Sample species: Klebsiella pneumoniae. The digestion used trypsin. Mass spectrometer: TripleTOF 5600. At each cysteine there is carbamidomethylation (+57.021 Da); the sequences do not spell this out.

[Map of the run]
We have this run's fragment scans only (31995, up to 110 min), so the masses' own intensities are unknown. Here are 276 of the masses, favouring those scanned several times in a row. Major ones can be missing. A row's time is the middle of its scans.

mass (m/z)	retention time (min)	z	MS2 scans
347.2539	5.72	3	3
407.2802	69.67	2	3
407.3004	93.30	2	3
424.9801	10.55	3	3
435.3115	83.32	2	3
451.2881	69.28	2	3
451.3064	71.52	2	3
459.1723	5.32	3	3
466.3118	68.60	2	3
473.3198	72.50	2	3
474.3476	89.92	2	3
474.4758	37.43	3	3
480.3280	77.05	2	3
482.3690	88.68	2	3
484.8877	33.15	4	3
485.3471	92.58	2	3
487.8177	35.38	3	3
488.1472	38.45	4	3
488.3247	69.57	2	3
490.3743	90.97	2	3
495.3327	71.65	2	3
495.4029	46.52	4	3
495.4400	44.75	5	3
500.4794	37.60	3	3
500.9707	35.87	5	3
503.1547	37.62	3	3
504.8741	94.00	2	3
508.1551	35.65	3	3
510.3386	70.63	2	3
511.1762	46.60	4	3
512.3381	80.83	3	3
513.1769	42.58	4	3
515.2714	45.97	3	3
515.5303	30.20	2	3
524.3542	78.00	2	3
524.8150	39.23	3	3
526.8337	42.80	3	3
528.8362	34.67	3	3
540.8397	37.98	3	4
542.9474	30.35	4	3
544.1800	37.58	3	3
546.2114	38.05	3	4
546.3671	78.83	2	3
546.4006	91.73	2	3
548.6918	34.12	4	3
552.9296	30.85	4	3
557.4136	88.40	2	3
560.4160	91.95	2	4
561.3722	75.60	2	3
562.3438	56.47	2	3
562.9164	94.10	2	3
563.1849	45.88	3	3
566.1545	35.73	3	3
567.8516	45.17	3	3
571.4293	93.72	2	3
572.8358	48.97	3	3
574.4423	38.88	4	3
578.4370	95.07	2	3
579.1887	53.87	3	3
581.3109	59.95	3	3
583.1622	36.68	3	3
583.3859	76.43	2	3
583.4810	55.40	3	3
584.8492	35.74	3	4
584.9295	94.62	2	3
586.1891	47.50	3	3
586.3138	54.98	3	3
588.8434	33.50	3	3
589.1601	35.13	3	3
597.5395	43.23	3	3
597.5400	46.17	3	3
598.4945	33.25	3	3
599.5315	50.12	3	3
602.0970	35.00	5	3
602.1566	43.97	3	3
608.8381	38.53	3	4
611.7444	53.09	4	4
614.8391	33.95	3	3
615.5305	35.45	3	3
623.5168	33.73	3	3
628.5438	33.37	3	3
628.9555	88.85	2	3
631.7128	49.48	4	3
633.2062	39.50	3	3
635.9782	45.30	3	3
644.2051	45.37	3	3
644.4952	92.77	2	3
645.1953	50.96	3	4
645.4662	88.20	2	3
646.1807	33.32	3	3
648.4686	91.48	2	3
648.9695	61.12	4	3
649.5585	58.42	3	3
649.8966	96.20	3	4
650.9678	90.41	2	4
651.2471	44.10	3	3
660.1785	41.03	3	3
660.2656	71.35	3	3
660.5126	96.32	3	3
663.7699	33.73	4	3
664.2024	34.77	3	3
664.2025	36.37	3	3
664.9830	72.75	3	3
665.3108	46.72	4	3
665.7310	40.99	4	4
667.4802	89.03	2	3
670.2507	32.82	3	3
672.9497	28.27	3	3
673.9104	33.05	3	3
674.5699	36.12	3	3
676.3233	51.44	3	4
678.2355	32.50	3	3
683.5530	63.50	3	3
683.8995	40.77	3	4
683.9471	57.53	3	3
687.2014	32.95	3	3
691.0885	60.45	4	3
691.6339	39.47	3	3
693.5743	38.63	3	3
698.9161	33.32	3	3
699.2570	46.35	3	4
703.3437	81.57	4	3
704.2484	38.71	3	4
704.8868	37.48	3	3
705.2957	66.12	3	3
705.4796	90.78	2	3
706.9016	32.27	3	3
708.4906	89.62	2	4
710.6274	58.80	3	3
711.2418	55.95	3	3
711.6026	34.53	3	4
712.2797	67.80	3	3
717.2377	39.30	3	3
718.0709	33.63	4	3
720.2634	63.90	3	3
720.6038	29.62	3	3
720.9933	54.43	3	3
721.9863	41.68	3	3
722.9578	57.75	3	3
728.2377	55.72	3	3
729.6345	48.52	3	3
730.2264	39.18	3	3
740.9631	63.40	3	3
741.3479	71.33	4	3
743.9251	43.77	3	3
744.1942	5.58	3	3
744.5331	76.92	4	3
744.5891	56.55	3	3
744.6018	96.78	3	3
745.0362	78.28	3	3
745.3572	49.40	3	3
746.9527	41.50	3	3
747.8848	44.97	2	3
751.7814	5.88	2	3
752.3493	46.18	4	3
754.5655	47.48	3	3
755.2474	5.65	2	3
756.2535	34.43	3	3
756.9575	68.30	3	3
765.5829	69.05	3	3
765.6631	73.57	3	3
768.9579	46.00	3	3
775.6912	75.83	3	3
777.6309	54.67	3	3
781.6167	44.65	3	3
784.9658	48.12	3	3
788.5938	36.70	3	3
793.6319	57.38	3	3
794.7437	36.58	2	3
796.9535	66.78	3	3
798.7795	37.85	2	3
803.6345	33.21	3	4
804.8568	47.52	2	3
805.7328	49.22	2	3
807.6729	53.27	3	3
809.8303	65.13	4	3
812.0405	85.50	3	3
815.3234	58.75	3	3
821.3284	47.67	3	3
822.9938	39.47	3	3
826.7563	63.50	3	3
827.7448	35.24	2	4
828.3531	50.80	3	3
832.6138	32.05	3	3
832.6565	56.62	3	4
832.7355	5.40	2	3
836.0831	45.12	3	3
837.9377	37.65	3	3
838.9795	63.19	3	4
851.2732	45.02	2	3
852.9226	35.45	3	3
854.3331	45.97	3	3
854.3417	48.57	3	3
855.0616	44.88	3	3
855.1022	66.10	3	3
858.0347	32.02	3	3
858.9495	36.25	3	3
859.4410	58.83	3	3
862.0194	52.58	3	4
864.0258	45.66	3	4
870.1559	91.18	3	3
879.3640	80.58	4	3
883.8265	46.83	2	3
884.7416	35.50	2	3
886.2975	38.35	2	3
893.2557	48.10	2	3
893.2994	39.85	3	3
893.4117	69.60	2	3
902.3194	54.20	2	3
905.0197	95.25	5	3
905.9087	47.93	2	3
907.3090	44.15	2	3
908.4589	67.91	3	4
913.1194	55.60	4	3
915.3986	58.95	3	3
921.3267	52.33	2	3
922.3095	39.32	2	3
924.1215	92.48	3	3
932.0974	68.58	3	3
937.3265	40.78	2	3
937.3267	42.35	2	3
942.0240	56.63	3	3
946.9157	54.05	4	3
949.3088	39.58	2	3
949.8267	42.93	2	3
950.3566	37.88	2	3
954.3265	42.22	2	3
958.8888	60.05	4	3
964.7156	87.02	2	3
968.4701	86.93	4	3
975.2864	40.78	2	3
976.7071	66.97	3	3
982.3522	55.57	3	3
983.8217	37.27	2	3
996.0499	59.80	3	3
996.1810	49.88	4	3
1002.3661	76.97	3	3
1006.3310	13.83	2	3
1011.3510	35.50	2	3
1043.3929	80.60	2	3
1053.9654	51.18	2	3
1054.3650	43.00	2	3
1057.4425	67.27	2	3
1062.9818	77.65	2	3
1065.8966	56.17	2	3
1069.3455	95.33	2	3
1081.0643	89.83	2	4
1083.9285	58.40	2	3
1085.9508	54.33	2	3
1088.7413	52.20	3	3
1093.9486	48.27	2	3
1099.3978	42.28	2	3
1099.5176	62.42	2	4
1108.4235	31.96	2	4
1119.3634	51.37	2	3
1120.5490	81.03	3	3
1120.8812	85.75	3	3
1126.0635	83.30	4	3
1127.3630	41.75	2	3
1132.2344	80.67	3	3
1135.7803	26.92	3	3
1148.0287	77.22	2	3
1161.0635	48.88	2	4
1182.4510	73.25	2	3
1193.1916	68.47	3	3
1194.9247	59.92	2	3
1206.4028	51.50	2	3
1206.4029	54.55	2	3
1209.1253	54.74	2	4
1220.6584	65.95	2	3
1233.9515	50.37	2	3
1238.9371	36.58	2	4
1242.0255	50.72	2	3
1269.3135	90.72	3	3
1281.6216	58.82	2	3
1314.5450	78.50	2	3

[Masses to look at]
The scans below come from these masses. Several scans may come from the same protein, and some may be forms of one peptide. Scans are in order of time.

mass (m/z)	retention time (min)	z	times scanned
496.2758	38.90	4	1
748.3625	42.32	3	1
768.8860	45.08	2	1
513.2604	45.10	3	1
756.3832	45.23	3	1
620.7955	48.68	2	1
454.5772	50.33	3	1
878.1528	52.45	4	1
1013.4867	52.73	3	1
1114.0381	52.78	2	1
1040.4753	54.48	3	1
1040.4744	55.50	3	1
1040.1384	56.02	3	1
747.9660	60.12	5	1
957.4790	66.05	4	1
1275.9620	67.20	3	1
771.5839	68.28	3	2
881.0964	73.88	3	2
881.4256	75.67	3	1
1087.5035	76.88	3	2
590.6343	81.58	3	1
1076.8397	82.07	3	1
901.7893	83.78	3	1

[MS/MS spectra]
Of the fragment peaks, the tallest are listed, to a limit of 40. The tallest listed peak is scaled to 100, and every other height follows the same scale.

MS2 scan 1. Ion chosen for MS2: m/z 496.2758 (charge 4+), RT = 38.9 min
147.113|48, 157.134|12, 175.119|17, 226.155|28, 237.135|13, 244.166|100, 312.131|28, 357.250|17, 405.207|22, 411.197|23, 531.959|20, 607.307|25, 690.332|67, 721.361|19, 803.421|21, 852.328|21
Matched peaks:
147.113	y1 +K
244.166	y2 +P
357.250	y3 +L
312.131	b3 +SSH
411.197	b4 +V
607.307	b11++
405.207	b11+++
721.361	b13++ +VE
226.155	y2-H2O
237.135	int HV
690.332	int PRPHSD
Proposed sequence: SSHVIPRPHSDVEAILPK
How sure: 0.90
Also possible: none

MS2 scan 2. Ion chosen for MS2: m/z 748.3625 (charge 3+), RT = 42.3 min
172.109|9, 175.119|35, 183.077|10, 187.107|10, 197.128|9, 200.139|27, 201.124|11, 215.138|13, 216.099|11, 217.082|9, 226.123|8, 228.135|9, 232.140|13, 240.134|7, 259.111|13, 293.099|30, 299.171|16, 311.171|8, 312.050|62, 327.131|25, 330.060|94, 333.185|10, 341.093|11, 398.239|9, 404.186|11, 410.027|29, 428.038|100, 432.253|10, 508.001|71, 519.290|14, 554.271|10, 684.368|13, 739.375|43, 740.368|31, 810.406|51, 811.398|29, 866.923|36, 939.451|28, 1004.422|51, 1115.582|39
Matched peaks:
175.119	y1 +R
333.185	y3 +GT
432.253	y4 +V
519.290	y5 +S
739.375	y7 +GY
810.406	y8 +A
939.451	y9 +E
299.171	b3 +QAV
398.239	b4 +V
684.368	b7 +SAQ
183.077	b2-NH3
172.109	a2
Proposed sequence: QAVVSAQSSLDAM(ox)EAGYSVGTR
How sure: 0.90
Also possible: none

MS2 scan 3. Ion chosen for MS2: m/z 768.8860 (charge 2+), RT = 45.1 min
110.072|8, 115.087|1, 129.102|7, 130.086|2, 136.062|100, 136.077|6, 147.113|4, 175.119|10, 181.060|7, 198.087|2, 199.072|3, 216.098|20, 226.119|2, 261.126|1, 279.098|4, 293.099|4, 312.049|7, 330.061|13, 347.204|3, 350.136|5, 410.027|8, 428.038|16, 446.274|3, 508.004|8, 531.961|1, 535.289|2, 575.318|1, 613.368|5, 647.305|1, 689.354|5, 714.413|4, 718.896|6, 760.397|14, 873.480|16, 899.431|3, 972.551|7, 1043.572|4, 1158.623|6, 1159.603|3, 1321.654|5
Matched peaks:
175.119	y1 +R
347.204	y3 +TA
446.274	y4 +V
575.318	y5 +E
689.354	y6 +N
760.397	y7 +A
873.480	y8 +L
972.551	y9 +V
1043.572	y10 +A
1158.623	y11 +D
1321.654	y12 +Y
216.098	b2 +SQ
198.087	b2-H2O
199.072	b2-NH3
350.136	int YDA
136.077	imm Y
Proposed sequence: SQYDAVLANEVTAR
How sure: 0.99
Also possible: none

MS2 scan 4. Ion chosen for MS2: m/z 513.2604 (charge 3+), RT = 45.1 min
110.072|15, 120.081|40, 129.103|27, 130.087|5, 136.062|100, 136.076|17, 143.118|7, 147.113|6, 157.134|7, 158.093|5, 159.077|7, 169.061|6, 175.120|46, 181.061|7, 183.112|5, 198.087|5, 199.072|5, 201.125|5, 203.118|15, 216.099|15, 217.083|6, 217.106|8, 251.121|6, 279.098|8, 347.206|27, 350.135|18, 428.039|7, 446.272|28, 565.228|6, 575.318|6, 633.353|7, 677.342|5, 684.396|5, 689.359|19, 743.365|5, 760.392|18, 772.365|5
Matched peaks:
175.120	y1 +R
347.206	y3 +TA
446.272	y4 +V
575.318	y5 +E
689.359	y6 +N
760.392	y7 +A
216.099	b2 +SQ
565.228	b5 +YDA
158.093	y1-NH3
743.365	y7-NH3
198.087	b2-H2O
199.072	b2-NH3
350.135	int YDA
136.076	imm Y
Proposed sequence: SQYDAVLANEVTAR with an M+1 precursor
How sure: 0.99
Also possible: none

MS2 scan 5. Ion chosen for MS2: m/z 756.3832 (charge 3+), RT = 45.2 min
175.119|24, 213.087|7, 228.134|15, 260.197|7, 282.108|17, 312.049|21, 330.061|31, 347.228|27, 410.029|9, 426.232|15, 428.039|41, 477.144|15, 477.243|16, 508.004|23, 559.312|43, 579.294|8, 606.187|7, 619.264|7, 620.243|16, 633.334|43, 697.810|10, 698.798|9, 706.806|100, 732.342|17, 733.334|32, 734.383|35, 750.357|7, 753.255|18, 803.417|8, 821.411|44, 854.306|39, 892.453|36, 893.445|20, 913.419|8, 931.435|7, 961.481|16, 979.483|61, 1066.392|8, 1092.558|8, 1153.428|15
Matched peaks:
175.119	y1 +R
477.243	y4 +SNT
633.334	y6 +GV
734.383	y7 +T
821.411	y8 +S
892.453	y9 +A
979.483	y10 +S
1092.558	y11 +L
750.357	b7
961.481	y10-H2O
619.264	b6-H2O
620.243	b6-NH3
732.342	b7-H2O
733.334	b7-NH3
931.435	b9-NH3
579.294	b11-H2O++
228.134	int LN
Proposed sequence: QAQDGHLPTLNLSASTGVSNTR
How sure: 0.90
Also possible: none

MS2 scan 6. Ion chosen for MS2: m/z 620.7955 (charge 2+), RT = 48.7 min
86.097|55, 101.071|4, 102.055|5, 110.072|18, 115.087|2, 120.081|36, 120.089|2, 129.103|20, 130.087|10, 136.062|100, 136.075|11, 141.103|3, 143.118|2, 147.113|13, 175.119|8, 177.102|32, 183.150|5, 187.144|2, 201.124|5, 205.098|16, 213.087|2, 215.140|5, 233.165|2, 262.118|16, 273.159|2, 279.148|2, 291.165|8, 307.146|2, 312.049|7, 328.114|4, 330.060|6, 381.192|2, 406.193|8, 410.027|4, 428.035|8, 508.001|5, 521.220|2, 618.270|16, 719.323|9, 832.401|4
Matched peaks:
147.113	y1 +K
291.165	y3 +GS
406.193	y4 +D
521.220	y5 +D
618.270	y6 +P
719.323	y7 +T
832.401	y8 +I
205.098	b2 +GF
262.118	b3 +G
129.103	y1-H2O
130.087	y1-NH3
273.159	y3-H2O
177.102	a2
187.144	int IT-CO
213.087	int PD
215.140	int IT
328.114	int PDD
86.097	imm L/I
120.081	imm F
Proposed sequence: GFGFITPDDGSK
How sure: 0.99
Also possible: none

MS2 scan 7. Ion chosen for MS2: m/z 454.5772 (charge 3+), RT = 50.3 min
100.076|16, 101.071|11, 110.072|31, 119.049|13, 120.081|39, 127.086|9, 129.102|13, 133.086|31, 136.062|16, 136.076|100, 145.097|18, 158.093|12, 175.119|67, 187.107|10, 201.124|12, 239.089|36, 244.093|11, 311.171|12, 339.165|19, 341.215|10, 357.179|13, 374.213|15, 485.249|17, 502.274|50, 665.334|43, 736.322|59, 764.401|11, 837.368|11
Matched peaks:
175.119	y1 +R
374.213	y3 +QA
502.274	y4 +Q
665.334	y5 +Y
764.401	y6 +V
244.093	b2 +EN
357.179	b3 +L
158.093	y1-NH3
485.249	y4-NH3
339.165	b3-H2O
101.071	imm Q
136.076	imm Y
Proposed sequence: ENLLQVYQQAR
How sure: 0.99
Also possible: none

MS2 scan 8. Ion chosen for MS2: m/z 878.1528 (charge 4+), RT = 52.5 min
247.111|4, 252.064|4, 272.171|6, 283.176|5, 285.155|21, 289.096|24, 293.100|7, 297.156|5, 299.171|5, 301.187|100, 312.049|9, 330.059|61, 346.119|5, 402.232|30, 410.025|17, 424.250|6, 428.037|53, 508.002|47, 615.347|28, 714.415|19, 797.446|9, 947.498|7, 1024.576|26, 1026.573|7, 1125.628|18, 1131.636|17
Matched peaks:
301.187	y3 +PGK
402.232	y4 +T
615.347	y7 +GGV
714.415	y8 +V
283.176	y3-H2O
299.171	y7-H2O++
346.119	int CQG
Proposed sequence: VICQGFTGSQGTFHSEQAIAY(ph)GTQM(ox)VGGVTPGK
How sure: 0.30
Also possible: VICQGFTGSQGTFHSEQAIAYGT(ph)QM(ox)VGGVTPGK - 0.10; VICQGFTGS(ph)QGTFHSEQAIAYGTQM(ox)VGGVTPGK - 0.05; VICQGFTGSQGTFHS(ph)EQAIAYGTQM(ox)VGGVTPGK - 0.05

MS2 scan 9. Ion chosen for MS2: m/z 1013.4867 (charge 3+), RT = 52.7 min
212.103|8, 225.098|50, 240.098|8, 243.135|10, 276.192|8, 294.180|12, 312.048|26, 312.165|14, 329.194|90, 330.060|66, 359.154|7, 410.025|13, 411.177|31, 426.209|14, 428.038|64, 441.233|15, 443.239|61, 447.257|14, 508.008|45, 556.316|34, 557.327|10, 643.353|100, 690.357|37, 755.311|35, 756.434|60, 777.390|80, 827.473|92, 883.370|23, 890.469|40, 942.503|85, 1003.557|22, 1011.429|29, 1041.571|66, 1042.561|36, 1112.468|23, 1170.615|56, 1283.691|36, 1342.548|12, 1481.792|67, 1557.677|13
Matched peaks:
329.194	y3 +PGR
443.239	y4 +N
556.316	y5 +L
643.353	y6 +S
756.434	y7 +L
827.473	y8 +A
942.503	y9 +D
1041.571	y10 +V
1170.615	y11 +E
1283.691	y12 +L
1481.792	y14 +PT
225.098	b2 +SH
411.177	b3 +W
755.311	b6 +SEQ
883.370	b7 +Q
1011.429	b8 +Q
1112.468	b9 +T
312.165	y3-NH3
426.209	y4-NH3
212.103	int NP
243.135	int LE
359.154	int TEAG
441.233	int PTLE
Proposed sequence: SHWSEQQQTTEAGSPTLEVDALSLNPGR
How sure: 0.99
Also possible: none

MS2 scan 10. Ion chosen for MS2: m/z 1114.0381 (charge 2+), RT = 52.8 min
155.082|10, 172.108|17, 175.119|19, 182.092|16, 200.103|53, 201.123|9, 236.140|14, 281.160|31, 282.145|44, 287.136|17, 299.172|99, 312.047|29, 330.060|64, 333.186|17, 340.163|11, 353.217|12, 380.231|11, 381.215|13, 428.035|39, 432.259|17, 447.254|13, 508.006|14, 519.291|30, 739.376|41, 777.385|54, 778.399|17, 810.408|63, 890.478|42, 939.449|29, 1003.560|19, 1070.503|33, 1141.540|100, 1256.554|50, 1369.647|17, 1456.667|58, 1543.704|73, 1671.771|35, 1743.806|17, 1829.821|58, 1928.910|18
Compared with scan 2, the neutral mass is about 16.00 Da lighter. The peaks in common include that scan's b3, y1, y3, y4, y5, y7, y8 and y9.
Matched peaks:
175.119	y1 +R
333.186	y3 +GT
432.259	y4 +V
519.291	y5 +S
739.376	y7 +GY
810.408	y8 +A
939.449	y9 +E
1070.503	y10 +M
1141.540	y11 +A
1256.554	y12 +D
1369.647	y13 +L
1456.667	y14 +S
1543.704	y15 +S
1671.771	y16 +Q
1829.821	y18 +SA
1928.910	y19 +V
200.103	b2 +QA
299.172	b3 +V
182.092	b2-H2O
281.160	b3-H2O
282.145	b3-NH3
380.231	b4-H2O
381.215	b4-NH3
172.108	a2
201.123	int SL
287.136	int SAQ
Proposed sequence: QAVVSAQSSLDAMEAGYSVGTR
How sure: 0.99
Also possible: none

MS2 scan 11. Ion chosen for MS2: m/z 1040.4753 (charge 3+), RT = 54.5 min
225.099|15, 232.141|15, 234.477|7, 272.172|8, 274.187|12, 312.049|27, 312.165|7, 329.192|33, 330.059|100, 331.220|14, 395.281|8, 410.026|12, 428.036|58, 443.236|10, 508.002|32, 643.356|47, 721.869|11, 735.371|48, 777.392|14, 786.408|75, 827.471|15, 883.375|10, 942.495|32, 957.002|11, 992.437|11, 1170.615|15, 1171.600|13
Matched peaks:
232.141	y2 +GR
329.192	y3 +P
443.236	y4 +N
643.356	y6 +SL
827.471	y8 +AL
942.495	y9 +D
1170.615	y11 +EV
225.099	b2 +SH
883.375	b7
312.165	y3-NH3
Proposed sequence: SHWSEQQQTTEAGS(ph)PTLEVDALSLNPGR with an M+1 precursor
How sure: 0.65
Also possible: SHWSEQQQT(ph)TEAGSPTLEVDALSLNPGR with an M+1 precursor - 0.05; SHWSEQQQTT(ph)EAGSPTLEVDALSLNPGR with an M+1 precursor - 0.05; SHWSEQQQTTEAGSPT(ph)LEVDALSLNPGR with an M+1 precursor - 0.05

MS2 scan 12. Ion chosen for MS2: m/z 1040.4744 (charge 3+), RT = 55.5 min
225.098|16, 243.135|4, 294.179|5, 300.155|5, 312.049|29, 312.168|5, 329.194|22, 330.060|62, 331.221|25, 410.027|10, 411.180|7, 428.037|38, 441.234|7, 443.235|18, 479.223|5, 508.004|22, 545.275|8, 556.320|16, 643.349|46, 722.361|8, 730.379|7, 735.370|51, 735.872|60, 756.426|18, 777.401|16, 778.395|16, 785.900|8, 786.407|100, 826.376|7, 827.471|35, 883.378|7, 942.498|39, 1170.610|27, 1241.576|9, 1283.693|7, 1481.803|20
Matched peaks:
329.194	y3 +PGR
443.235	y4 +N
556.320	y5 +L
643.349	y6 +S
827.471	y8 +AL
942.498	y9 +D
1170.610	y11 +EV
1283.693	y12 +L
1481.803	y14 +PT
225.098	b2 +SH
411.180	b3 +W
883.378	b7
312.168	y3-NH3
300.155	int DAL
441.234	int PTLE
Proposed sequence: SHWSEQQQTTEAGS(ph)PTLEVDALSLNPGR with an M+1 precursor
How sure: 0.65
Also possible: SHWS(ph)EQQQTTEAGSPTLEVDALSLNPGR with an M+1 precursor - 0.10; SHWSEQQQT(ph)TEAGSPTLEVDALSLNPGR with an M+1 precursor - 0.10; SHWSEQQQTT(ph)EAGSPTLEVDALSLNPGR with an M+1 precursor - 0.05

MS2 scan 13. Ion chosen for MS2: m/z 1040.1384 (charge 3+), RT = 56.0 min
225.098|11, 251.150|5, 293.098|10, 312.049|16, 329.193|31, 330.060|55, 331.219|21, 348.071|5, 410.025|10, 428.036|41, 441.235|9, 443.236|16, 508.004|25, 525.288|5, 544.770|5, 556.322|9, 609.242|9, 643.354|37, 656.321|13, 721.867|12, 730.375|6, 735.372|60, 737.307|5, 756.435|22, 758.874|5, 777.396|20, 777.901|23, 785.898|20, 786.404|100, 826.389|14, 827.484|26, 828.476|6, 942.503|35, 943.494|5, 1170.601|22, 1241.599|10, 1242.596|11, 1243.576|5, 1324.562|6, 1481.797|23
Matched peaks:
329.193	y3 +PGR
443.236	y4 +N
556.322	y5 +L
643.354	y6 +S
756.435	y7 +L
942.503	y9 +DA
1170.601	y11 +EV
1481.797	y14 +PTL
225.098	b2 +SH
609.242	b5-H3PO4
737.307	b6-H3PO4
1324.562	b11-H3PO4
441.235	int PTLE
Proposed sequence: SHWS(ph)EQQQTTEAGSPTLEVDALSLNPGR
How sure: 0.40
Also possible: SHWSEQQQTTEAGS(ph)PTLEVDALSLNPGR - 0.25; S(ph)HWSEQQQTTEAGSPTLEVDALSLNPGR - 0.15

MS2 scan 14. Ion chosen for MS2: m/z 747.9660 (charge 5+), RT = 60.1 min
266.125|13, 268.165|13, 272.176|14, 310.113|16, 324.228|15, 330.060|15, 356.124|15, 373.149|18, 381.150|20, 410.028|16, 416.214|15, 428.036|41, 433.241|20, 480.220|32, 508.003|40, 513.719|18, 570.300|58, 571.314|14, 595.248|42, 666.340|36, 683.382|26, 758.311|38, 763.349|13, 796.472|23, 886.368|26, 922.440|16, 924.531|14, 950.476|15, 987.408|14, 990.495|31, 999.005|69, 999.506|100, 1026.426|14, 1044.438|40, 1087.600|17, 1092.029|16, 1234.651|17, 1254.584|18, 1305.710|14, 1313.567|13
Matched peaks:
433.241	y4
570.300	y5 +H
683.382	y6 +I
796.472	y7 +L
924.531	y8 +Q
1087.600	y9 +Y
1234.651	y10 +F
1305.710	y11 +A
950.476	y17++
999.005	y18++ +P
666.340	y18+++
1092.029	y20++ +GE
310.113	b3 +N(deam)GH
381.150	b4 +A
480.220	b5 +V
595.248	b6 +D
758.311	b7 +Y
886.368	b8 +Q
987.408	b9 +T
1044.438	b10 +G
1254.584	b12 +PI
416.214	y4-NH3
990.495	y18-NH3++
1026.426	b10-H2O
513.719	b10-H2O++
266.125	int QH
268.165	int GPI
324.228	int PII
373.149	int WGE
999.506	y18++ 13C
Proposed sequence: N(deam)GHAVDYQTGPIIWGEPGTNGQHAFYQLIHQGTK
How sure: 0.95
Also possible: none

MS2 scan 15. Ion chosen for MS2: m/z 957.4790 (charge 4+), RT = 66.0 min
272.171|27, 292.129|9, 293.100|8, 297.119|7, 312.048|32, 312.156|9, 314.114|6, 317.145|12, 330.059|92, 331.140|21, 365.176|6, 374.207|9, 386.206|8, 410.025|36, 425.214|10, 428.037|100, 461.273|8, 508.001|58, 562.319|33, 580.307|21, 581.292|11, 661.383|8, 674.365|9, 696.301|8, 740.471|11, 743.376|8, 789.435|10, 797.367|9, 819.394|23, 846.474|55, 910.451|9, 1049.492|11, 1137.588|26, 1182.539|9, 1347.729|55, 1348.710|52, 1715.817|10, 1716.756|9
Matched peaks:
461.273	y4
562.319	y5 +T
661.383	y6 +V
789.435	y8 +GA
846.474	y9 +G
1137.588	y11 +YQ
1347.729	y13 +PL
674.365	y13++
317.145	b3 +TNT
580.307	b6-H2O
581.292	b6-NH3
743.376	b7-H2O
374.207	int PLY
Proposed sequence: TNTPLAYNDSDNGQNQIGLNFSLPLYQGGAVTSQVK with an M+2 precursor
How sure: 0.45
Also possible: TNTPLAYNDSDN(deam)GQNQIGLNFSLPLYQGGAVTSQVK with an M+1 precursor - 0.10

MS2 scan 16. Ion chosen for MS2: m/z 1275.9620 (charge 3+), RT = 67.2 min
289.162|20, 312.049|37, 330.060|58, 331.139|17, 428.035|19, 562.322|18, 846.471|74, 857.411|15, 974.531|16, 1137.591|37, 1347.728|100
Matched peaks:
562.322	y5
846.471	y9
974.531	y10 +Q
1137.591	y11 +Y
1347.728	y13 +PL
857.411	b8-H2O
Proposed sequence: TNTPLAYNDSDN(deam)GQNQIGLNFSLPLYQGGAVTSQVK
How sure: 0.20
Also possible: TNTPLAYNDSDNGQNQIGLNFSLPLYQGGAVTSQVK with an M+1 precursor - 0.20

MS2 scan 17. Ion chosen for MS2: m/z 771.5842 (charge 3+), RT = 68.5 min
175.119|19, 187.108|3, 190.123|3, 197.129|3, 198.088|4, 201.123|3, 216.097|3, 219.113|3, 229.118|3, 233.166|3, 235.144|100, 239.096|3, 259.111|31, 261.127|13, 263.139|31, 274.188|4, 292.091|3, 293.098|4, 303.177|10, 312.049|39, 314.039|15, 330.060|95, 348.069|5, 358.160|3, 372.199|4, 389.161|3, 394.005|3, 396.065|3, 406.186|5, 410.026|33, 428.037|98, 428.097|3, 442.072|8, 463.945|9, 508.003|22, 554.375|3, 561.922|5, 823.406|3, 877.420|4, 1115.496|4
Matched peaks: no ion series assigned
Proposed sequence: unknown

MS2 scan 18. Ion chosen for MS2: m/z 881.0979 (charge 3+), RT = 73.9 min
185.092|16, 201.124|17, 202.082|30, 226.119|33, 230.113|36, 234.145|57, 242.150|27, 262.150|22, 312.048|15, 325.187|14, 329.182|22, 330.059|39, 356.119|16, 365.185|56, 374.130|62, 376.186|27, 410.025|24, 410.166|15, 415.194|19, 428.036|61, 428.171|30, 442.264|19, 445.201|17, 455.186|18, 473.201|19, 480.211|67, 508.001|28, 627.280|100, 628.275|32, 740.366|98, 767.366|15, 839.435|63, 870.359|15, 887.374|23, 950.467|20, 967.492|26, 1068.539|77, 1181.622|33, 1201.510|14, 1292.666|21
Matched peaks:
234.145	y2 +SK
365.185	y3 +M
480.211	y4 +D
627.280	y5 +F
740.366	y6 +L
839.435	y7 +V
967.492	y8 +Q
1068.539	y9 +T
1181.622	y10 +L
374.130	b4
473.201	b5 +V
950.467	y8-NH3
1292.666	y11-NH3
356.119	b4-H2O
455.186	b5-H2O
870.359	b9-NH3
1201.510	b13-H2O
445.201	a5
201.124	int VT
202.082	int SN
230.113	int TQ
242.150	int LQ
329.182	int SLQ
376.186	int LFD
415.194	int VNSN
442.264	int SLQL
Proposed sequence: DSNGVNSNVTSGSLQLTQVLFDMSK
How sure: 0.99
Also possible: none

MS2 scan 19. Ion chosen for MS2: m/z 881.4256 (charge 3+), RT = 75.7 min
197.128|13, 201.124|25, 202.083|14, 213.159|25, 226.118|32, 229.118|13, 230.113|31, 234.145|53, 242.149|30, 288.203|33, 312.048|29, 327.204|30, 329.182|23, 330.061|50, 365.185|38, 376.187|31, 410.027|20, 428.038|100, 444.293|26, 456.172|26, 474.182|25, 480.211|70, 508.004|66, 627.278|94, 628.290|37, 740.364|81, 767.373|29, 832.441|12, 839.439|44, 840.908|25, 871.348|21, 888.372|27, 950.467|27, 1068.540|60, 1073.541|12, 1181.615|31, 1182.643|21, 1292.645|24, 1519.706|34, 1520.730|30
Relative to scan 18, this peptide measures about 0.98 Da heavier. Shared peaks include that scan's y2, y3, y4, y5, y6, y7, y9 and y10. Shifted by that mass: scan 18's b5 to 474.182.
Matched peaks:
234.145	y2 +SK
365.185	y3 +M
480.211	y4 +D
627.278	y5 +F
740.364	y6 +L
839.439	y7 +V
1068.540	y9 +TQ
1181.615	y10 +L
474.182	b5
888.372	b9
950.467	y8-NH3
1292.645	y11-NH3
456.172	b5-H2O
871.348	b9-NH3
201.124	int VT
202.083	int NS
213.159	int VL
230.113	int TQ
242.149	int LQ
329.182	int SLQ
376.187	int LFD
Proposed sequence: DSN(deam)GVNSNVTSGSLQLTQVLFDMSK
How sure: 0.80
Also possible: none

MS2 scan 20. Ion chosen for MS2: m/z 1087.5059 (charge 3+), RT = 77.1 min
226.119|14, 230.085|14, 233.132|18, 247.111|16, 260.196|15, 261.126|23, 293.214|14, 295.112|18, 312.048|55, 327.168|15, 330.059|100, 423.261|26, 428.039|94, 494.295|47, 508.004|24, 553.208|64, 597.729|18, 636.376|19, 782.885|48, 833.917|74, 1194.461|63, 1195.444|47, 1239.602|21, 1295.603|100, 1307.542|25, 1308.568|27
Matched peaks:
260.196	y2 +IK
423.261	y3 +Y
494.295	y4 +A
636.376	y6 +AA
1295.603	y13
295.112	b2 +M(ox)F
1194.461	b10
1307.542	b11 +I
1239.602	y24-H2O++
327.168	int PQT
Proposed sequence: M(ox)FEEDPQTEAIVM(ox)IGEIGGSAEEEAAAYIK
How sure: 0.90
Also possible: none

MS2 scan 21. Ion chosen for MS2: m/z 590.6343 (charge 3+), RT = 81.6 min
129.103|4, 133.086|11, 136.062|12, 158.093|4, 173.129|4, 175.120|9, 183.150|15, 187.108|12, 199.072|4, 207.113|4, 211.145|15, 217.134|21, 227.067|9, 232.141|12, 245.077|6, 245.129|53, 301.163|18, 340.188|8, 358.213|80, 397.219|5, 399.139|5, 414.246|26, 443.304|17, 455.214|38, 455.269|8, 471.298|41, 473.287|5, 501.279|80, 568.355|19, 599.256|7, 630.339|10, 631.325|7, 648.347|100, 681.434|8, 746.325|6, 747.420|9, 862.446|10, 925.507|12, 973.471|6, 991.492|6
Matched peaks: no ion series assigned
Proposed sequence: not identified

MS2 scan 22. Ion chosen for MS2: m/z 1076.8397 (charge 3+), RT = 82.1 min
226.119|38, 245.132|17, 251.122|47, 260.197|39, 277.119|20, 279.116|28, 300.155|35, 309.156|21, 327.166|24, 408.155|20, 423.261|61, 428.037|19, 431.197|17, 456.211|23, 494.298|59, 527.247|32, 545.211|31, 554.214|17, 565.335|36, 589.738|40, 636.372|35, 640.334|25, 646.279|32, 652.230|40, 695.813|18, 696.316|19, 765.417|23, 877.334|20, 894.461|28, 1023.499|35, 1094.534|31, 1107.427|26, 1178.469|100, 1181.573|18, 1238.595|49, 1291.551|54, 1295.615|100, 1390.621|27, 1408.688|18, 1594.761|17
Compared with scan 20, the neutral mass is about 32.00 Da lighter. The peaks in common include that scan's y2, y3, y4, y6 and y13.
Matched peaks:
260.197	y2 +IK
423.261	y3 +Y
494.298	y4 +A
565.335	y5 +A
636.372	y6 +A
765.417	y7 +E
894.461	y8 +E
1023.499	y9 +E
1094.534	y10 +A
1181.573	y11 +S
1238.595	y12 +G
1295.615	y13 +G
1408.688	y14 +I
1594.761	y16 +GE
279.116	b2 +MF
408.155	b3 +E
652.230	b5 +ED
877.334	b7 +PQ
1107.427	b9 +TE
1178.469	b10 +A
1291.551	b11 +I
1390.621	b12 +V
251.122	a2
226.119	int PQ
245.132	int MI
277.119	int FE
300.155	int IGE
309.156	int PQT-H2O
327.166	int PQT
431.197	int MIGE
456.211	int PQTE
527.247	int PQTEA
640.334	int PQTEAI
Proposed sequence: MFEEDPQTEAIVMIGEIGGSAEEEAAAYIK
How sure: 0.99
Also possible: none

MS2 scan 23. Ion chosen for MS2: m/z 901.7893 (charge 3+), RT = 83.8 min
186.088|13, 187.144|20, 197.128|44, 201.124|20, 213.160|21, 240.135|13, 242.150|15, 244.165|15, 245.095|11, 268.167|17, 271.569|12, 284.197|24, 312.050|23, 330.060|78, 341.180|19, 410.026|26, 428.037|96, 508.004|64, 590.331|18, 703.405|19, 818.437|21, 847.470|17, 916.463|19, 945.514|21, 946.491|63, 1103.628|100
Matched peaks: no ion series assigned
Proposed sequence: not identified

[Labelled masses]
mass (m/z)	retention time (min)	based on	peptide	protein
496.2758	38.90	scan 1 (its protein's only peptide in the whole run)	SSHVIPRPHSDVEAILPK	pduJ (rests on one peptide)
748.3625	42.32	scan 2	QAVVSAQSSLDAM(ox)EAGYSVGTR	tolC
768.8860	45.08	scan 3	SQYDAVLANEVTAR	tolC
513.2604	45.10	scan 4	SQYDAVLANEVTAR with an M+1 precursor	tolC
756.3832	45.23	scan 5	QAQDGHLPTLNLSASTGVSNTR	tolC
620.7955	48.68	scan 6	GFGFITPDDGSK	cspA
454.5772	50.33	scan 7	ENLLQVYQQAR	tolC
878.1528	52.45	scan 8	VICQGFTGSQGTFHSEQAIAY(ph)GTQM(ox)VGGVTPGK (only a guess)	sucD, if the peptide is right
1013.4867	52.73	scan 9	SHWSEQQQTTEAGSPTLEVDALSLNPGR	yycF
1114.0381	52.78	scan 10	QAVVSAQSSLDAMEAGYSVGTR	tolC
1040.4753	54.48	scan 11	SHWSEQQQTTEAGS(ph)PTLEVDALSLNPGR with an M+1 precursor (site uncertain)	yycF
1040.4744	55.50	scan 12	SHWSEQQQTTEAGS(ph)PTLEVDALSLNPGR with an M+1 precursor (site uncertain)	yycF
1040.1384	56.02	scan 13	SHWS(ph)EQQQTTEAGSPTLEVDALSLNPGR (only a guess)	yycF, if the peptide is right
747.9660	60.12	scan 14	N(deam)GHAVDYQTGPIIWGEPGTNGQHAFYQLIHQGTK	pgi
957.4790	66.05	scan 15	TNTPLAYNDSDNGQNQIGLNFSLPLYQGGAVTSQVK with an M+2 precursor (only a guess)	tolC, if the peptide is right
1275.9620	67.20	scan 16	TNTPLAYNDSDN(deam)GQNQIGLNFSLPLYQGGAVTSQVK (only a guess)	tolC, if the peptide is right
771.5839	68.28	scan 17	not assigned	-
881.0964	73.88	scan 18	DSNGVNSNVTSGSLQLTQVLFDMSK	tolC
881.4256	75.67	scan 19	DSN(deam)GVNSNVTSGSLQLTQVLFDMSK (uncertain)	tolC, if the peptide is right
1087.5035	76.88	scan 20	M(ox)FEEDPQTEAIVM(ox)IGEIGGSAEEEAAAYIK	sucD
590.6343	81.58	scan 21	not assigned	-
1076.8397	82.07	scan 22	MFEEDPQTEAIVMIGEIGGSAEEEAAAYIK	sucD
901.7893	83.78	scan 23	not assigned	-

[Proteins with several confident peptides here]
- Scans 2, 3, 4, 5, 7, 10 and 18: 5 peptides of Outer membrane protein TolC (tolC, A0A2X1Q2R1). These scans cover residues 23-33, 78-102, 181-194, 261-282 and 366-387 of its 489 residues. Scans 15, 16 and 19 may belong here too.